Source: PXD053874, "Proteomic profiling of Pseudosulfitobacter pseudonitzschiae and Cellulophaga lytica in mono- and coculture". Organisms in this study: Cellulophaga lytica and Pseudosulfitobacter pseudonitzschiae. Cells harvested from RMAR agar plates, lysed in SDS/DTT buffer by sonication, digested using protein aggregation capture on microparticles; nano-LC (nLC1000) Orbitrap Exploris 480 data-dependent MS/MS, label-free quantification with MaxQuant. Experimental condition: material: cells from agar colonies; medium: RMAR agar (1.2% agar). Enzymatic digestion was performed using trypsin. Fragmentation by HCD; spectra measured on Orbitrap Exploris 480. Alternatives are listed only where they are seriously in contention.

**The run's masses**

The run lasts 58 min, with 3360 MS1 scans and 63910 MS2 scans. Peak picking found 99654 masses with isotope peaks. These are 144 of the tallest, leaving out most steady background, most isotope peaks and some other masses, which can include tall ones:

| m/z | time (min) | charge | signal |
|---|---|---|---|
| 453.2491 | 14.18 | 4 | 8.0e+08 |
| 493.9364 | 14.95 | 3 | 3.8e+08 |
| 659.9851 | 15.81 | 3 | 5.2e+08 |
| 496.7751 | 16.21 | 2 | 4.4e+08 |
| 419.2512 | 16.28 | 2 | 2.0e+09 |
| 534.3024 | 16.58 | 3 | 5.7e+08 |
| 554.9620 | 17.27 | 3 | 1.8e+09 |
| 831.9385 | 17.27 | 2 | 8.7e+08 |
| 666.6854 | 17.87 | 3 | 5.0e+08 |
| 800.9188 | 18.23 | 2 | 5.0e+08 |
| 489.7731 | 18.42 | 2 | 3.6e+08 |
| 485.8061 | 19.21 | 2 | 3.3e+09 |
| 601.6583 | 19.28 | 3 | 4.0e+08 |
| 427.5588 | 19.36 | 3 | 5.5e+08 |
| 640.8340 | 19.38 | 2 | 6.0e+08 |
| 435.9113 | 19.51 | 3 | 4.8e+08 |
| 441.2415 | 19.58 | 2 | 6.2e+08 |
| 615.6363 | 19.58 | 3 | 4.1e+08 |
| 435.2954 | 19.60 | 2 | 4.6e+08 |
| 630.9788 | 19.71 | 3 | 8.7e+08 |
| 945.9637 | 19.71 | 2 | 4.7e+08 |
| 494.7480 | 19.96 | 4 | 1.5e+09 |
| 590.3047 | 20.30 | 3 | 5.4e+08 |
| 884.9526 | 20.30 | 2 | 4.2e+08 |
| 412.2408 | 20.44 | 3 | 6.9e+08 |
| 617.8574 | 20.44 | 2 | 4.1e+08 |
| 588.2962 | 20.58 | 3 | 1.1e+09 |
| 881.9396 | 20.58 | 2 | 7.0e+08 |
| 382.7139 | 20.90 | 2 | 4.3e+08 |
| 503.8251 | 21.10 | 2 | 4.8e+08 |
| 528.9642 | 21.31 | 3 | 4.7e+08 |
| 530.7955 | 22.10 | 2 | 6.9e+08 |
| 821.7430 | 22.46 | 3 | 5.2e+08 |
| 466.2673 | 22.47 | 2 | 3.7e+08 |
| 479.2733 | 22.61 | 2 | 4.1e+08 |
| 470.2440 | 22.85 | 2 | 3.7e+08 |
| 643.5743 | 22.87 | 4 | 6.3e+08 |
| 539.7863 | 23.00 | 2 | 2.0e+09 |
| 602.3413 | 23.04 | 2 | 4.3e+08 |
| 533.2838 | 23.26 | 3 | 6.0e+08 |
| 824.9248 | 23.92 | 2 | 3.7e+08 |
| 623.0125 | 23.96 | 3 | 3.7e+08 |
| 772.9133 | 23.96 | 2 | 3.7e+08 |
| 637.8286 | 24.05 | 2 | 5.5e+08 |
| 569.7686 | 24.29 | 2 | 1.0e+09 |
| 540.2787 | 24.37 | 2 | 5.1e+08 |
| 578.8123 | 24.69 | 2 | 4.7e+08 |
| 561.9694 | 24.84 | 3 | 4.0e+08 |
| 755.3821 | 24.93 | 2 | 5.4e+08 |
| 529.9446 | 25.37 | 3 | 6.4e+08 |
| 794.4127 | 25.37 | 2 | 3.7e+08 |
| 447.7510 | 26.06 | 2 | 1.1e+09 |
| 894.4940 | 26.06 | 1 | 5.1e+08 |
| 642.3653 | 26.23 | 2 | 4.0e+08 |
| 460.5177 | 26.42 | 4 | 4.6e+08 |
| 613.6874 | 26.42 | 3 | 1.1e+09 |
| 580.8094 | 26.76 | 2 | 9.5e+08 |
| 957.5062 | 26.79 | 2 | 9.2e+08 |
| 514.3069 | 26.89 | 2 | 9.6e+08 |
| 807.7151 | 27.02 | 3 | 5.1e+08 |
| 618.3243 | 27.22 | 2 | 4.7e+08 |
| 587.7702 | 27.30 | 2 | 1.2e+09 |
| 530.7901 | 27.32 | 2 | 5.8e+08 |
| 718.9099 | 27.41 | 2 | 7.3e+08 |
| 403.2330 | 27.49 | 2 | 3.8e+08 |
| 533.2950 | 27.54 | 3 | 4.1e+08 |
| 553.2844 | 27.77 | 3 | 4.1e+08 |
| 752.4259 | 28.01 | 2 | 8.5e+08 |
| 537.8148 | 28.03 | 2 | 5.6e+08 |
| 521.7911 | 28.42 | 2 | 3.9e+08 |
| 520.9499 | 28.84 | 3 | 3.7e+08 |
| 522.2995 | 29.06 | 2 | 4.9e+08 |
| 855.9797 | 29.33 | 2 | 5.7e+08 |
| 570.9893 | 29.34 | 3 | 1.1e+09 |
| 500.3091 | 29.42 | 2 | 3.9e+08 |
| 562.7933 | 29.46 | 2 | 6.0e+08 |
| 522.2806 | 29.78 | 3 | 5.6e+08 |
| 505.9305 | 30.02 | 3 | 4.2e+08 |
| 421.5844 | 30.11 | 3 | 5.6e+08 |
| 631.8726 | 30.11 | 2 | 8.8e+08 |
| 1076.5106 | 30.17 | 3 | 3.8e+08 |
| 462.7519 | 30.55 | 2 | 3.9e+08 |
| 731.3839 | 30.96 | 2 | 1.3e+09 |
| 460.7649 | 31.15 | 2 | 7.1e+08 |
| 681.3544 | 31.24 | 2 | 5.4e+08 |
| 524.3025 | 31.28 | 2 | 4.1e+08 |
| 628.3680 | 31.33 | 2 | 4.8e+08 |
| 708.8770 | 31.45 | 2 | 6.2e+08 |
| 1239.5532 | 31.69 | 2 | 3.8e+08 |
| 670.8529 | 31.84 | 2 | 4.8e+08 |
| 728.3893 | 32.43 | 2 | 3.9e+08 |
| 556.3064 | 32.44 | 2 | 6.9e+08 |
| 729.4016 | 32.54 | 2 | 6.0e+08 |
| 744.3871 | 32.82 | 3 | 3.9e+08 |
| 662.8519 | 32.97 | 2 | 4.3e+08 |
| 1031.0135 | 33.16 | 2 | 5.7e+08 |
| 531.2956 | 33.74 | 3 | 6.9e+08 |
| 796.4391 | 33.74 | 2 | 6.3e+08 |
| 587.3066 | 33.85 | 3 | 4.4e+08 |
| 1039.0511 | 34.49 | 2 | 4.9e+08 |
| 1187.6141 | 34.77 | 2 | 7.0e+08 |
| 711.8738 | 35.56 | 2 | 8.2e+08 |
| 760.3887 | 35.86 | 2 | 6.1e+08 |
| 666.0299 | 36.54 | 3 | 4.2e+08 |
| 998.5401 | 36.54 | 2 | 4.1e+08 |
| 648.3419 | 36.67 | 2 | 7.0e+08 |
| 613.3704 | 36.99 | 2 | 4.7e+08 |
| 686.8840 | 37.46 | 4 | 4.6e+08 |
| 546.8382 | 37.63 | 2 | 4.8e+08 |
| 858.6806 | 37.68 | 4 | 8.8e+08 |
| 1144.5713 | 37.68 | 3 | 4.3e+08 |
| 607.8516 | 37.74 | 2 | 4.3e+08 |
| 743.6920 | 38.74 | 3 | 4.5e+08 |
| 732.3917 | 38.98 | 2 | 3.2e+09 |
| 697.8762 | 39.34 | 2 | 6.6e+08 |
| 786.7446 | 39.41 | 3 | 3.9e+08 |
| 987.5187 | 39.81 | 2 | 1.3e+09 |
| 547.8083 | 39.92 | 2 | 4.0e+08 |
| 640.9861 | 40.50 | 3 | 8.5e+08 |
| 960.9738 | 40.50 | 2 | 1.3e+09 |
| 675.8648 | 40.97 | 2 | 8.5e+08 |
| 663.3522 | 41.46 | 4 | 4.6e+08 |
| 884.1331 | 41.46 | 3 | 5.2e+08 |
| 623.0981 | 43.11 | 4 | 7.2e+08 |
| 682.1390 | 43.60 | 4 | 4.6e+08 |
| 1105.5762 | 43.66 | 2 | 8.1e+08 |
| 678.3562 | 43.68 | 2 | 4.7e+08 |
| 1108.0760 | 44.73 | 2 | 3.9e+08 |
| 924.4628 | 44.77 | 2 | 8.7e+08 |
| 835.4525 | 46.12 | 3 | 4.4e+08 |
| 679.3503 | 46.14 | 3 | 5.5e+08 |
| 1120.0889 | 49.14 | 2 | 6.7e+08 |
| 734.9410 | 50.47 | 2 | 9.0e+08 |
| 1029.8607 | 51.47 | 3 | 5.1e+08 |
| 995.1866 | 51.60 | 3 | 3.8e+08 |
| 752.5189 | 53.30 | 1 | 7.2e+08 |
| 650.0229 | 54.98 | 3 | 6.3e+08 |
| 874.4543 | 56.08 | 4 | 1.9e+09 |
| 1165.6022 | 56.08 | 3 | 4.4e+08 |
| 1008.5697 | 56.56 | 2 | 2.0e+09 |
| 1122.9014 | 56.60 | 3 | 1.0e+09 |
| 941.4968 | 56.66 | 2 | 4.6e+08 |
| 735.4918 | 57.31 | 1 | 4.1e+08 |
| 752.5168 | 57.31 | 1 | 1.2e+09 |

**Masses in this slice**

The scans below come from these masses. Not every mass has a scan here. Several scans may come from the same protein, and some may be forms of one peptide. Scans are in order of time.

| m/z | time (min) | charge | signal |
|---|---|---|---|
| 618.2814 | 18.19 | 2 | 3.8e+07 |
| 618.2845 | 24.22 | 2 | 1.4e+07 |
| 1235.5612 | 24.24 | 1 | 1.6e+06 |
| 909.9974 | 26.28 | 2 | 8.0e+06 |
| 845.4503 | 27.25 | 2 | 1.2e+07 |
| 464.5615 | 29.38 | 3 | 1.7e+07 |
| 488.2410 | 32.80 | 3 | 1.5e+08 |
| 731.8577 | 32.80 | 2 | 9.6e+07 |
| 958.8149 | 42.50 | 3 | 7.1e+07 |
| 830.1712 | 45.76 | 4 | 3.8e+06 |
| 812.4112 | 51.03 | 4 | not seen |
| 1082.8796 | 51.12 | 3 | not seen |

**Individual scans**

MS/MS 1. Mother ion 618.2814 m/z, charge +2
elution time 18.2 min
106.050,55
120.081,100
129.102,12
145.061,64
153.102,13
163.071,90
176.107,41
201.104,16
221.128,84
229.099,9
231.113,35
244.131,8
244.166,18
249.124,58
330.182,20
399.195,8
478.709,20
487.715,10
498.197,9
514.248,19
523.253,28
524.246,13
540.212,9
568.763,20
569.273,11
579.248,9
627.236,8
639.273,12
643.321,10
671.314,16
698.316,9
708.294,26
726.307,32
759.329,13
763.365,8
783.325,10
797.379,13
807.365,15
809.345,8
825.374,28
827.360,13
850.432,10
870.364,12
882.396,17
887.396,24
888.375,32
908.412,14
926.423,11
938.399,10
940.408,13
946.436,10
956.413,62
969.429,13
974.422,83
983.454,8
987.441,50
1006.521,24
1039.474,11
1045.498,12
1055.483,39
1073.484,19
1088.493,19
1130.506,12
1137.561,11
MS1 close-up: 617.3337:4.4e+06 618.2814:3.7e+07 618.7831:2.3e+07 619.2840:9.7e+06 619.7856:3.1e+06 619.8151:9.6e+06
What each peak is:
987.441	y(8)
1088.493	y(9)
249.124	b(2)
974.422	b(8)
129.102	y(1)-18
244.131	y(2)-18
969.429	y(8)-18
231.113	b(2)-18
956.413	b(8)-18
221.128	a(2)
946.436	a(8)
540.212	internal FNYD
120.081	immonium F
Sequences that fit:
1. FTAETFNYDK [fair, 75%]

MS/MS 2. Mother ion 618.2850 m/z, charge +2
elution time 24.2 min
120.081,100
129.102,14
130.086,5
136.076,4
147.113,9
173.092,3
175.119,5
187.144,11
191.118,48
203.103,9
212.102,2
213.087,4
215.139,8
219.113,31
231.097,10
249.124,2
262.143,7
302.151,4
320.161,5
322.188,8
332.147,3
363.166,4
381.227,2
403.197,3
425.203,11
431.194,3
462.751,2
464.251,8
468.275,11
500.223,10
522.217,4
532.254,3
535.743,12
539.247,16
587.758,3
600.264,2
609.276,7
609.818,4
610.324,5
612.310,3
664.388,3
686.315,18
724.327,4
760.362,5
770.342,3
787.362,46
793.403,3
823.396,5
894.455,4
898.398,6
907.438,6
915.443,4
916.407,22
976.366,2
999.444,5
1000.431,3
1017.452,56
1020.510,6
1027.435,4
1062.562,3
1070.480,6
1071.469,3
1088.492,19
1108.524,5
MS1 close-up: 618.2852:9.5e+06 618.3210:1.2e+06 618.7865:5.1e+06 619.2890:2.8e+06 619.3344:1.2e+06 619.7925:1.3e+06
What each peak is:
147.113	y(1)
262.143	y(2)
425.203	y(3)
539.247	y(4)
686.315	y(5)
787.362	y(6)
916.407	y(7)
1017.452	y(8)
1088.492	y(9)
219.113	b(2)
320.161	b(3)
129.102	y(1)-18
130.086	y(1)-17
522.217	y(4)-17
770.342	y(6)-17
898.398	y(7)-18
999.444	y(8)-18
1000.431	y(8)-17
500.223	y(8)-18^2+
1070.480	y(9)-18
1071.469	y(9)-17
535.743	y(9)-18^2+
302.151	b(3)-18
431.194	b(4)-18
191.118	a(2)
609.276	prec-18^2+
173.092	internal AT
203.103	internal TE-28
213.087	internal TE-18
231.097	internal TE
249.124	internal TF
332.147	internal TET
363.166	internal TFN
120.081	immonium F
136.076	immonium Y
Sequences that fit:
1. FATETFNYDK [firm, 99%]
Source protein: ornithine aminotransferase (Celly_0230, F0RH27)
Probable co-eluting peptide: TIIFYESPHK [z=2] - b(2) 215.139, y(3) 381.227, y(6) 760.362, y(7) 907.438, y(8) 1020.510

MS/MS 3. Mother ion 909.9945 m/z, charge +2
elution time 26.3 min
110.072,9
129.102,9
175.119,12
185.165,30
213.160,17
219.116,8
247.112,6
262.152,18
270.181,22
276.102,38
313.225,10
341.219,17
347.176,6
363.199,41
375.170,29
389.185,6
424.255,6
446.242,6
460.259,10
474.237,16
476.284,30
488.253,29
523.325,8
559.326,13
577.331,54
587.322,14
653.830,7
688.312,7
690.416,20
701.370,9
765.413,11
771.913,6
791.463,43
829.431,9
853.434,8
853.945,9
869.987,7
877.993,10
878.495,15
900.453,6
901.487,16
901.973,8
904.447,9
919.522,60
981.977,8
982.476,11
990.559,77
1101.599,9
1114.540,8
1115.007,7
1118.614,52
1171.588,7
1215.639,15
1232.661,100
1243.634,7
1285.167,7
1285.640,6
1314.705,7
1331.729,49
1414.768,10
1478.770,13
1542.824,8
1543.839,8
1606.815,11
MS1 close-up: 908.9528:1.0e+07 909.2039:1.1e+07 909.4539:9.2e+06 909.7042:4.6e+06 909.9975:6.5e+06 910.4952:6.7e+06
What each peak is:
175.119	y(1)
262.152	y(2)
363.199	y(3)
476.284	y(4)
577.331	y(5)
690.416	y(6)
791.463	y(7)
919.522	y(8)
460.259	y(8)^2+
990.559	y(9)
1118.614	y(10)
1232.661	y(11)
1331.729	y(12)
1478.770	y(13)
1606.815	y(15)
213.160	b(2)
270.181	b(3)
341.219	b(4)
488.253	b(5)
587.322	b(6)
701.370	b(7)
829.431	b(8)
900.453	b(9)
559.326	y(5)-18
1101.599	y(10)-17
1215.639	y(11)-17
1314.705	y(12)-17
1414.768	y(13)-64
1542.824	y(15)-64
424.255	b(5)-64
523.325	b(6)-64
185.165	a(2)
313.225	a(4)
877.993	prec-64^2+
901.487	prec-17^2+
219.116	internal M[+15.9949]V-28
247.112	internal M[+15.9949]V
276.102	internal GAM[+15.9949]
375.170	internal VGAM[+15.9949]
878.495	prec-64^2+ iso1
1543.839	y(15)-64 iso1
Sequences that fit:
1. IVGAM[+15.9949]VNQAQTLTLTSR [firm, 99%]
Source protein: ornithine aminotransferase (Celly_0230, F0RH27)

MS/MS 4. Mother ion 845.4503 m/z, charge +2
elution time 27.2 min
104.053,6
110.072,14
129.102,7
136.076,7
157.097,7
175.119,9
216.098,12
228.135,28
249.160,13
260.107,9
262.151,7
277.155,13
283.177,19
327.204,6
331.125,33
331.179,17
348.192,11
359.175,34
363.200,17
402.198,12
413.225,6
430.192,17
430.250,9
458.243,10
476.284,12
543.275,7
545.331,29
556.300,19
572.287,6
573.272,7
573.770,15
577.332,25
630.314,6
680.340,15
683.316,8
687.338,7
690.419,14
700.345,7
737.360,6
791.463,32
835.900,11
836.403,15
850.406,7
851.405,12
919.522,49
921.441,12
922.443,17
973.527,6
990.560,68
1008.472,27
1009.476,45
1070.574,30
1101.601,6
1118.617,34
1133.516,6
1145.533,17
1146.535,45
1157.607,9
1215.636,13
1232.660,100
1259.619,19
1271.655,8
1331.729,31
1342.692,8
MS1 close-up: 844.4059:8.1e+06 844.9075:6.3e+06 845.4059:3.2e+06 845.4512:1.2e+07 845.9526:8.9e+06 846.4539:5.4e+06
Against scan 3, this peptide measures about 129.09 Da lighter. Shared peaks include that scan's y(5), y(6), y(7), y(8), y(9), y(10), y(11) and y(12). Shifted by that mass: scan 3's b(5) to 359.175 (b(4) here), b(6) to 458.243 (b(5) here), b(7) to 572.287 (b(6) here), b(8) to 700.345 (b(7) here).
What each peak is:
175.119	y(1)
262.151	y(2)
363.200	y(3)
476.284	y(4)
577.332	y(5)
690.419	y(6)
791.463	y(7)
919.522	y(8)
990.560	y(9)
1118.617	y(10)
1232.660	y(11)
1331.729	y(12)
157.097	b(2)
228.135	b(3)
359.175	b(4)
458.243	b(5)
572.287	b(6)
700.345	b(7)
973.527	y(9)-17
1101.601	y(10)-17
1215.636	y(11)-17
683.316	b(7)-17
129.102	a(2)
331.179	a(4)
430.250	a(5)
260.107	internal GAM
104.053	immonium M
Sequences that fit:
1. VGAMVNQAQTLTLTSR [firm, 99%]
Source protein: ornithine aminotransferase (Celly_0230, F0RH27)

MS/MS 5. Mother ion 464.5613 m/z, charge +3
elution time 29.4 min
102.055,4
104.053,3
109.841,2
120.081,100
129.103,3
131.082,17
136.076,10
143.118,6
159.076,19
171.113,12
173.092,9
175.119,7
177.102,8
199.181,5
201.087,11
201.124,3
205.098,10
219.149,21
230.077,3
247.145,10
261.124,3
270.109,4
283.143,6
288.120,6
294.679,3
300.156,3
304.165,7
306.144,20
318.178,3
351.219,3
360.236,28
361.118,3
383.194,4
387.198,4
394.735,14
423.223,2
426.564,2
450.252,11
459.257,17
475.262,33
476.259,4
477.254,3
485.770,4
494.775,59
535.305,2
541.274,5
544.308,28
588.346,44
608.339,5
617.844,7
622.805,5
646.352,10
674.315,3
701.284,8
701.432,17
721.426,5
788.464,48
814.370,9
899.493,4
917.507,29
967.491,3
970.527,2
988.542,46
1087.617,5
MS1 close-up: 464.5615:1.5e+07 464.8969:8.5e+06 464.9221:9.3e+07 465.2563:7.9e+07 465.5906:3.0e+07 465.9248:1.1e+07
What each peak is:
423.223	y(3)
608.339	y(5)
721.426	y(6)
967.491	y(8)
541.274	y(9)^2+
622.805	y(10)^2+
129.103	y(1)-18
283.143	a(2)
102.055	immonium E
104.053	immonium M
120.081	immonium F
136.076	immonium Y
Sequences that fit:
1. FYNDMLGKFEK [fair, 80%]
Source protein: ornithine aminotransferase (Celly_0230, F0RH27), if the peptide is right

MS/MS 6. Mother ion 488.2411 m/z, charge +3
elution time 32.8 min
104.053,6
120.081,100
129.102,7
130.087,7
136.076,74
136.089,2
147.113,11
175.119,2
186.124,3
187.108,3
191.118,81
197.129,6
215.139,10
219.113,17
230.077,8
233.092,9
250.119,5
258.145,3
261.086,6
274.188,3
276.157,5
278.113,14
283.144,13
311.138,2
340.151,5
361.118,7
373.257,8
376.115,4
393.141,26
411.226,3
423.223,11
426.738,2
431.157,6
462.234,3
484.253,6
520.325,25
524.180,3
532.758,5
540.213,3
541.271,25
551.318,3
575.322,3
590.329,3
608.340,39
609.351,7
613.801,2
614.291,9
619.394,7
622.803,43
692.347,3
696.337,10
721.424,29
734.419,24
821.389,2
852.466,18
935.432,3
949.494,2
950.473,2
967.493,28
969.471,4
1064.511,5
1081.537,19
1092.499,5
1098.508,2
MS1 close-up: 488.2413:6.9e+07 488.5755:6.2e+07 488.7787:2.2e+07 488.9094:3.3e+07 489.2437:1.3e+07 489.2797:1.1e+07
What each peak is:
147.113	y(1)
276.157	y(2)
423.223	y(3)
551.318	y(4)
608.340	y(5)
721.424	y(6)
852.466	y(7)
426.738	y(7)^2+
967.493	y(8)
484.253	y(8)^2+
1081.537	y(9)
541.271	y(9)^2+
622.803	y(10)^2+
696.337	y(11)^2+
219.113	b(2)
129.102	y(1)-18
130.087	y(1)-17
258.145	y(2)-18
590.329	y(5)-18
950.473	y(8)-17
1064.511	y(9)-17
532.758	y(9)-17^2+
613.801	y(10)-18^2+
614.291	y(10)-17^2+
191.118	a(2)
186.124	internal GK
230.077	internal ND
250.119	internal YN-28
278.113	internal YN
283.144	internal FY-28
311.138	internal FY
361.118	internal NDM
393.141	internal YND
462.234	internal GKFE
524.180	internal YNDM
540.213	internal FYND
104.053	immonium M
120.081	immonium F
136.076	immonium Y
Sequences that fit:
1. AFYNDMLGKFEK [firm, 99%]
Source protein: ornithine aminotransferase (Celly_0230, F0RH27)
Probable co-eluting peptide: EIDVFVVR [z=2] - y(1) 175.119, y(2) 274.188, y(3) 373.257, y(4) 520.325, y(5) 619.394, y(6) 734.419

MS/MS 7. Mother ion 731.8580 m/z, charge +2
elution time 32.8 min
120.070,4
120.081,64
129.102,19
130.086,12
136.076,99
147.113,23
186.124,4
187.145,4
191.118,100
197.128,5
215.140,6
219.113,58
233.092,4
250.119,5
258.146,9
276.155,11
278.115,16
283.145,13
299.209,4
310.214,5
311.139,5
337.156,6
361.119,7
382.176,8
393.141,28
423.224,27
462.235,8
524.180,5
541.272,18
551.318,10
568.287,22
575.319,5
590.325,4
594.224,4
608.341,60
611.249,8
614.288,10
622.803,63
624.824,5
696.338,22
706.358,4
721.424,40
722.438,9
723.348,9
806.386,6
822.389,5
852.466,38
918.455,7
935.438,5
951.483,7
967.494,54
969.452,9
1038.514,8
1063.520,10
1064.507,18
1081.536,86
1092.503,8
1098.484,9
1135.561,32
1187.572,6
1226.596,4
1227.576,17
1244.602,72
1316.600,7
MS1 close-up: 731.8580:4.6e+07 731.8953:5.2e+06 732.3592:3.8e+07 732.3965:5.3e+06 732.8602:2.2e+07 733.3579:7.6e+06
The same neutral mass as scan 6, in a different charge state and at about the same time. The peaks in common include scan 6's y(5), y(6), y(7), y(8), y(9), y(9)^2+, y(10)^2+ and y(11)^2+.
What each peak is:
147.113	y(1)
276.155	y(2)
423.224	y(3)
551.318	y(4)
608.341	y(5)
721.424	y(6)
852.466	y(7)
967.494	y(8)
1081.536	y(9)
541.272	y(9)^2+
1244.602	y(10)
622.803	y(10)^2+
696.338	y(11)^2+
219.113	b(2)
382.176	b(3)
611.249	b(5)
1316.600	b(11)
129.102	y(1)-18
130.086	y(1)-17
258.146	y(2)-18
590.325	y(5)-18
1063.520	y(9)-18
1064.507	y(9)-17
1226.596	y(10)-18
1227.576	y(10)-17
614.288	y(10)-17^2+
594.224	b(5)-17
191.118	a(2)
723.348	prec-17^2+
186.124	internal GK
250.119	internal YN-28
278.115	internal YN
283.145	internal FY-28
299.209	internal LGK
311.139	internal FY
361.119	internal NDM
393.141	internal YND
462.235	internal GKFE
524.180	internal YNDM
120.081	immonium F
136.076	immonium Y
Sequences that fit:
1. AFYNDMLGKFEK [firm, 99%]
Source protein: ornithine aminotransferase (Celly_0230, F0RH27)

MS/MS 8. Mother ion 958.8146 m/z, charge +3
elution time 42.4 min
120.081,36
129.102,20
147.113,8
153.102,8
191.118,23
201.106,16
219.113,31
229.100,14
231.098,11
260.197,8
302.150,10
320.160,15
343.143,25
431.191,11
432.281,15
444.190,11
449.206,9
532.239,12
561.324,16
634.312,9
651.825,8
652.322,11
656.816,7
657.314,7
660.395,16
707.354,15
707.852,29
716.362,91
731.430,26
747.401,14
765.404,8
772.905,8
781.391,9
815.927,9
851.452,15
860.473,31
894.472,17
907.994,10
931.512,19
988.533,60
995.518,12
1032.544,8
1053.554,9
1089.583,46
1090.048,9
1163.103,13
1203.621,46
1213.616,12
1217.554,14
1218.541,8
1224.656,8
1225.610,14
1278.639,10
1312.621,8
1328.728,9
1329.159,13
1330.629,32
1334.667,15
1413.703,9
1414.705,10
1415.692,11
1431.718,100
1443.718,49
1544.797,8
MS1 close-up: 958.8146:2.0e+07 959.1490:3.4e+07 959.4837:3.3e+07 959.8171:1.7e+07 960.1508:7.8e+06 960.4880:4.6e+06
Compared with scan 2, the neutral mass is about 1638.87 Da heavier. The peaks in common include that scan's b(2), b(3) and y(1).
What each peak is:
147.113	y(1)
260.197	y(2)
432.281	y(4)
561.324	y(5)
660.395	y(6)
731.430	y(7)
860.473	y(8)
931.512	y(9)
988.533	y(10)
1089.583	y(11)
1203.621	y(12)
1334.667	y(13)
1431.718	y(14)
716.362	y(14)^2+
1544.797	y(15)
772.905	y(15)^2+
1032.544	y(19)^2+
1163.103	y(21)^2+
1213.616	y(22)^2+
219.113	b(2)
320.160	b(3)
449.206	b(4)
1217.554	b(10)
1330.629	b(11)
1443.718	b(12)
129.102	y(1)-18
1413.703	y(14)-18
1414.705	y(14)-17
707.354	y(14)-18^2+
707.852	y(14)-17^2+
201.106	b(2)-18
302.150	b(3)-18
431.191	b(4)-18
532.239	b(5)-18
1312.621	b(11)-18
656.816	b(11)-18^2+
657.314	b(11)-17^2+
191.118	a(2)
229.100	internal PM
231.098	internal TE
343.143	internal PMN
444.190	internal PMNT
120.081	immonium F
Sequences that fit:
1. FATETFNYDKLLPMNTGAEAVETALK [firm, 99%]
Source protein: ornithine aminotransferase (Celly_0230, F0RH27)

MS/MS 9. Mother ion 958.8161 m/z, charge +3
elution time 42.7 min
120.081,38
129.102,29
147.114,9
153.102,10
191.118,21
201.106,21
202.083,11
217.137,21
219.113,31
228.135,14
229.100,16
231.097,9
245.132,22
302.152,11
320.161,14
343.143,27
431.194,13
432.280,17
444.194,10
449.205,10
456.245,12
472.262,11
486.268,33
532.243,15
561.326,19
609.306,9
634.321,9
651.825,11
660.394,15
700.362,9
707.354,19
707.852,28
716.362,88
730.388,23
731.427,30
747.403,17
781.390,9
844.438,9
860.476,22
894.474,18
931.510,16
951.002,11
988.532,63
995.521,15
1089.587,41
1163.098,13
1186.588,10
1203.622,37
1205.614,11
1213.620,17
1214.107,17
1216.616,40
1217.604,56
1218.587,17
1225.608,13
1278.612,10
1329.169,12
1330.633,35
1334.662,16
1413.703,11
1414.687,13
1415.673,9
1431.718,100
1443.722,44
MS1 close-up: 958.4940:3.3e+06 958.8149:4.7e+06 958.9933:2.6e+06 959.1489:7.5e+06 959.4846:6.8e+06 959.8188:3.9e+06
The same precursor as scan 8 and at about the same time. Shared peaks include scan 8's y(10), y(11), y(12), y(13), y(14), y(14)^2+, y(21)^2+ and y(22)^2+.
What each peak is:
147.114	y(1)
432.280	y(4)
561.326	y(5)
660.394	y(6)
731.427	y(7)
860.476	y(8)
931.510	y(9)
988.532	y(10)
1089.587	y(11)
1203.622	y(12)
1334.662	y(13)
1431.718	y(14)
716.362	y(14)^2+
951.002	y(18)^2+
1163.098	y(21)^2+
1213.620	y(22)^2+
219.113	b(2)
320.161	b(3)
449.205	b(4)
1330.633	b(11)
1443.722	b(12)
129.102	y(1)-18
1186.588	y(12)-17
1413.703	y(14)-18
1414.687	y(14)-17
707.354	y(14)-18^2+
707.852	y(14)-17^2+
201.106	b(2)-18
302.152	b(3)-18
431.194	b(4)-18
532.243	b(5)-18
191.118	a(2)
229.100	internal PM
231.097	internal TE
343.143	internal PMN
444.194	internal PMNT
120.081	immonium F
Sequences that fit:
1. FATETFNYDKLLPMNTGAEAVETALK [firm, 99%]
Source protein: ornithine aminotransferase (Celly_0230, F0RH27)
Probable co-eluting peptide: MILNLDPQFNPFPNQK [z=2] - b(2) 245.132, b(4) 472.262, y(4) 486.268, y(6) 730.388, y(7) 844.438, y(10) 1216.616

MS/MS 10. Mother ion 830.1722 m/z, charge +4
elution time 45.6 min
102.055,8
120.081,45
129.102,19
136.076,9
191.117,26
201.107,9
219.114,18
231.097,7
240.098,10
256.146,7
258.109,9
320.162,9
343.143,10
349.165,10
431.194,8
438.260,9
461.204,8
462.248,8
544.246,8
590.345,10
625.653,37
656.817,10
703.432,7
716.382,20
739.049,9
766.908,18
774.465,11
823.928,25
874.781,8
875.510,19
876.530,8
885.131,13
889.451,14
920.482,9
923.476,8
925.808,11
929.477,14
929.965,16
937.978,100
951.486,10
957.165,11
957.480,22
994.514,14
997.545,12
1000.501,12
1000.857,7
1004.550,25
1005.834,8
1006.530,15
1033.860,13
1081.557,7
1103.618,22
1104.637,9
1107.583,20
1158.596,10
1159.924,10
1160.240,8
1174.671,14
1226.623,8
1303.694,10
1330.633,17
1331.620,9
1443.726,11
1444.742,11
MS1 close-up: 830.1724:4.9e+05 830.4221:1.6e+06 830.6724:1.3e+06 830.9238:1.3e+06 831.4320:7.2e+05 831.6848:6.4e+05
Against scan 9, the neutral mass is about 443.23 Da heavier. The peaks in common include that scan's b(2), b(3), b(11) and b(12). Moved by the same mass: that scan's y(1) to 590.345 (y(4) here), y(4) to 875.510 (y(7) here), y(5) to 1004.550 (y(8) here), y(6) to 1103.618 (y(9) here), y(7) to 1174.671 (y(10) here).
What each peak is:
349.165	y(2)
462.248	y(3)
590.345	y(4)
703.432	y(5)
774.465	y(6)
875.510	y(7)
438.260	y(7)^2+
1004.550	y(8)
1103.618	y(9)
1174.671	y(10)
1303.694	y(11)
716.382	y(13)^2+
766.908	y(14)^2+
823.928	y(15)^2+
889.451	y(16)^2+
937.978	y(17)^2+
625.653	y(17)^3+
994.514	y(18)^2+
923.476	y(24)^3+
957.165	y(25)^3+
1033.860	y(27)^3+
219.114	b(2)
320.162	b(3)
1330.633	b(11)
1443.726	b(12)
929.477	y(17)-17^2+
431.194	b(4)-18
656.817	b(11)-18^2+
191.117	a(2)
231.097	internal TE
240.098	internal GAE-18
258.109	internal GAE
343.143	internal PMN
102.055	immonium E
120.081	immonium F
136.076	immonium Y
Sequences that fit:
1. FATETFNYDKLLPMNTGAEAVETALKLC[+71.0371]R [good, 90%]
Source protein: ornithine aminotransferase (Celly_0230, F0RH27)

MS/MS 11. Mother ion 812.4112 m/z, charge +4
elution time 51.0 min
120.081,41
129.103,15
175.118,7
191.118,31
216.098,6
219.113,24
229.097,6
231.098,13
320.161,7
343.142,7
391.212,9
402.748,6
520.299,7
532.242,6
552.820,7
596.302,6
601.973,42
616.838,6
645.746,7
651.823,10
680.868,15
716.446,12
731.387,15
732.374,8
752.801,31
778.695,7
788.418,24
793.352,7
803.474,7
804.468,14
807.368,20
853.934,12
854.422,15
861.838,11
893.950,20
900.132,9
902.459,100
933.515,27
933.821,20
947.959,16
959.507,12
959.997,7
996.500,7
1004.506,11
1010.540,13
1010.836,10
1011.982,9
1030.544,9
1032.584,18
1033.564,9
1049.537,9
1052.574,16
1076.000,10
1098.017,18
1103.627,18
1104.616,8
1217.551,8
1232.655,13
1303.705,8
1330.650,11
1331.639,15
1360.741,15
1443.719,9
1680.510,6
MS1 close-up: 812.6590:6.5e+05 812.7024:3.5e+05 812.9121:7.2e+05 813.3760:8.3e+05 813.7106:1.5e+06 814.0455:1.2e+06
Compared with scan 10, this peptide measures about 71.04 Da lighter. Recurring here: that scan's b(2), b(3), b(11) and b(12). Shifted by that mass, divided by the ion's charge: that scan's y(3) to 391.212, y(7) to 804.468, y(7)^2+ to 402.748, y(8) to 933.515, y(9) to 1032.584.
What each peak is:
175.118	y(1)
391.212	y(3)
804.468	y(7)
402.748	y(7)^2+
933.515	y(8)
1032.584	y(9)
1103.627	y(10)
1232.655	y(11)
616.838	y(11)^2+
1303.705	y(12)
1360.741	y(13)
680.868	y(13)^2+
731.387	y(14)^2+
788.418	y(15)^2+
853.934	y(16)^2+
902.459	y(17)^2+
601.973	y(17)^3+
219.113	b(2)
320.161	b(3)
1217.551	b(10)
1330.650	b(11)
1443.719	b(12)
893.950	y(17)-17^2+
532.242	b(5)-18
793.352	b(7)-18
191.118	a(2)
216.098	internal NT
231.098	internal TE
343.142	internal PMN
120.081	immonium F
Sequences that fit:
1. FATETFNYDKLLPMNTGAEAVETALKLCR [good, 90%]
Source protein: ornithine aminotransferase (Celly_0230, F0RH27)

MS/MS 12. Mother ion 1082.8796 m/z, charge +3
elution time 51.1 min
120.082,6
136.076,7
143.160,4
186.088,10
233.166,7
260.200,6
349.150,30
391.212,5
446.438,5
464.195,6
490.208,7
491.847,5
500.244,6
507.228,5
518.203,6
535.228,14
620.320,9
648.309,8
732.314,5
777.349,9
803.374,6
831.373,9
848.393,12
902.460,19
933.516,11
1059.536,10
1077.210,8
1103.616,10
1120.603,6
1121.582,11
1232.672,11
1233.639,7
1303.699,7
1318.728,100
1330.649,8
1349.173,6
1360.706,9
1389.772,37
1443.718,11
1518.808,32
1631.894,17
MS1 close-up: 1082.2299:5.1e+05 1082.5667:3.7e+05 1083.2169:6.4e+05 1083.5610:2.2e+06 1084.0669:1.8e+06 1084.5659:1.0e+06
The same neutral mass as scan 11, at another charge and at about the same time. Shared peaks include scan 11's b(11), b(12), y(3), y(8), y(10), y(11), y(12) and y(17)^2+.
What each peak is:
391.212	y(3)
933.516	y(8)
1103.616	y(10)
1232.672	y(11)
1303.699	y(12)
1360.706	y(13)
902.460	y(17)^2+
1349.173	y(24)^2+
1330.649	b(11)
1443.718	b(12)
1077.210	prec-17^3+
120.082	immonium F
136.076	immonium Y
Sequences that fit:
1. FATETFNYDKLLPMNTGAEAVETALKLCR [good, 90%]
Source protein: ornithine aminotransferase (Celly_0230, F0RH27)

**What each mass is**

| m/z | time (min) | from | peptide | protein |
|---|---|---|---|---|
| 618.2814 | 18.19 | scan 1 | FTAETFNYDK (uncertain) | - |
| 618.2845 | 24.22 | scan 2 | FATETFNYDK | ornithine aminotransferase (F0RH27) |
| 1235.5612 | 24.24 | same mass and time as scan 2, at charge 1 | FATETFNYDK | ornithine aminotransferase (F0RH27) |
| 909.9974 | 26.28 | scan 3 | IVGAM[+15.9949]VNQAQTLTLTSR | ornithine aminotransferase (F0RH27) |
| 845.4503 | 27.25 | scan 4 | VGAMVNQAQTLTLTSR | ornithine aminotransferase (F0RH27) |
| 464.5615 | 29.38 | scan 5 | FYNDMLGKFEK (uncertain) | ornithine aminotransferase (F0RH27), if the peptide is right |
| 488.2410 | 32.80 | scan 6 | AFYNDMLGKFEK | ornithine aminotransferase (F0RH27) |
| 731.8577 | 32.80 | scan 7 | AFYNDMLGKFEK | ornithine aminotransferase (F0RH27) |
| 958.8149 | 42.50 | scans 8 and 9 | FATETFNYDKLLPMNTGAEAVETALK | ornithine aminotransferase (F0RH27) |
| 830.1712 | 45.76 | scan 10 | FATETFNYDKLLPMNTGAEAVETALKLC[+71.0371]R | ornithine aminotransferase (F0RH27) |
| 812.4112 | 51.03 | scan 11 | FATETFNYDKLLPMNTGAEAVETALKLCR | ornithine aminotransferase (F0RH27) |
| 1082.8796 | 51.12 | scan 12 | FATETFNYDKLLPMNTGAEAVETALKLCR | ornithine aminotransferase (F0RH27) |

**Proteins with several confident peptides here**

- Scans 2, 3, 4, 6, 7, 8, 9, 10, 11 and 12: 6 peptides of ornithine aminotransferase (Celly_0230, F0RH27). These scans cover residues 66-123 of its 426 residues. Scan 5 may belong here too.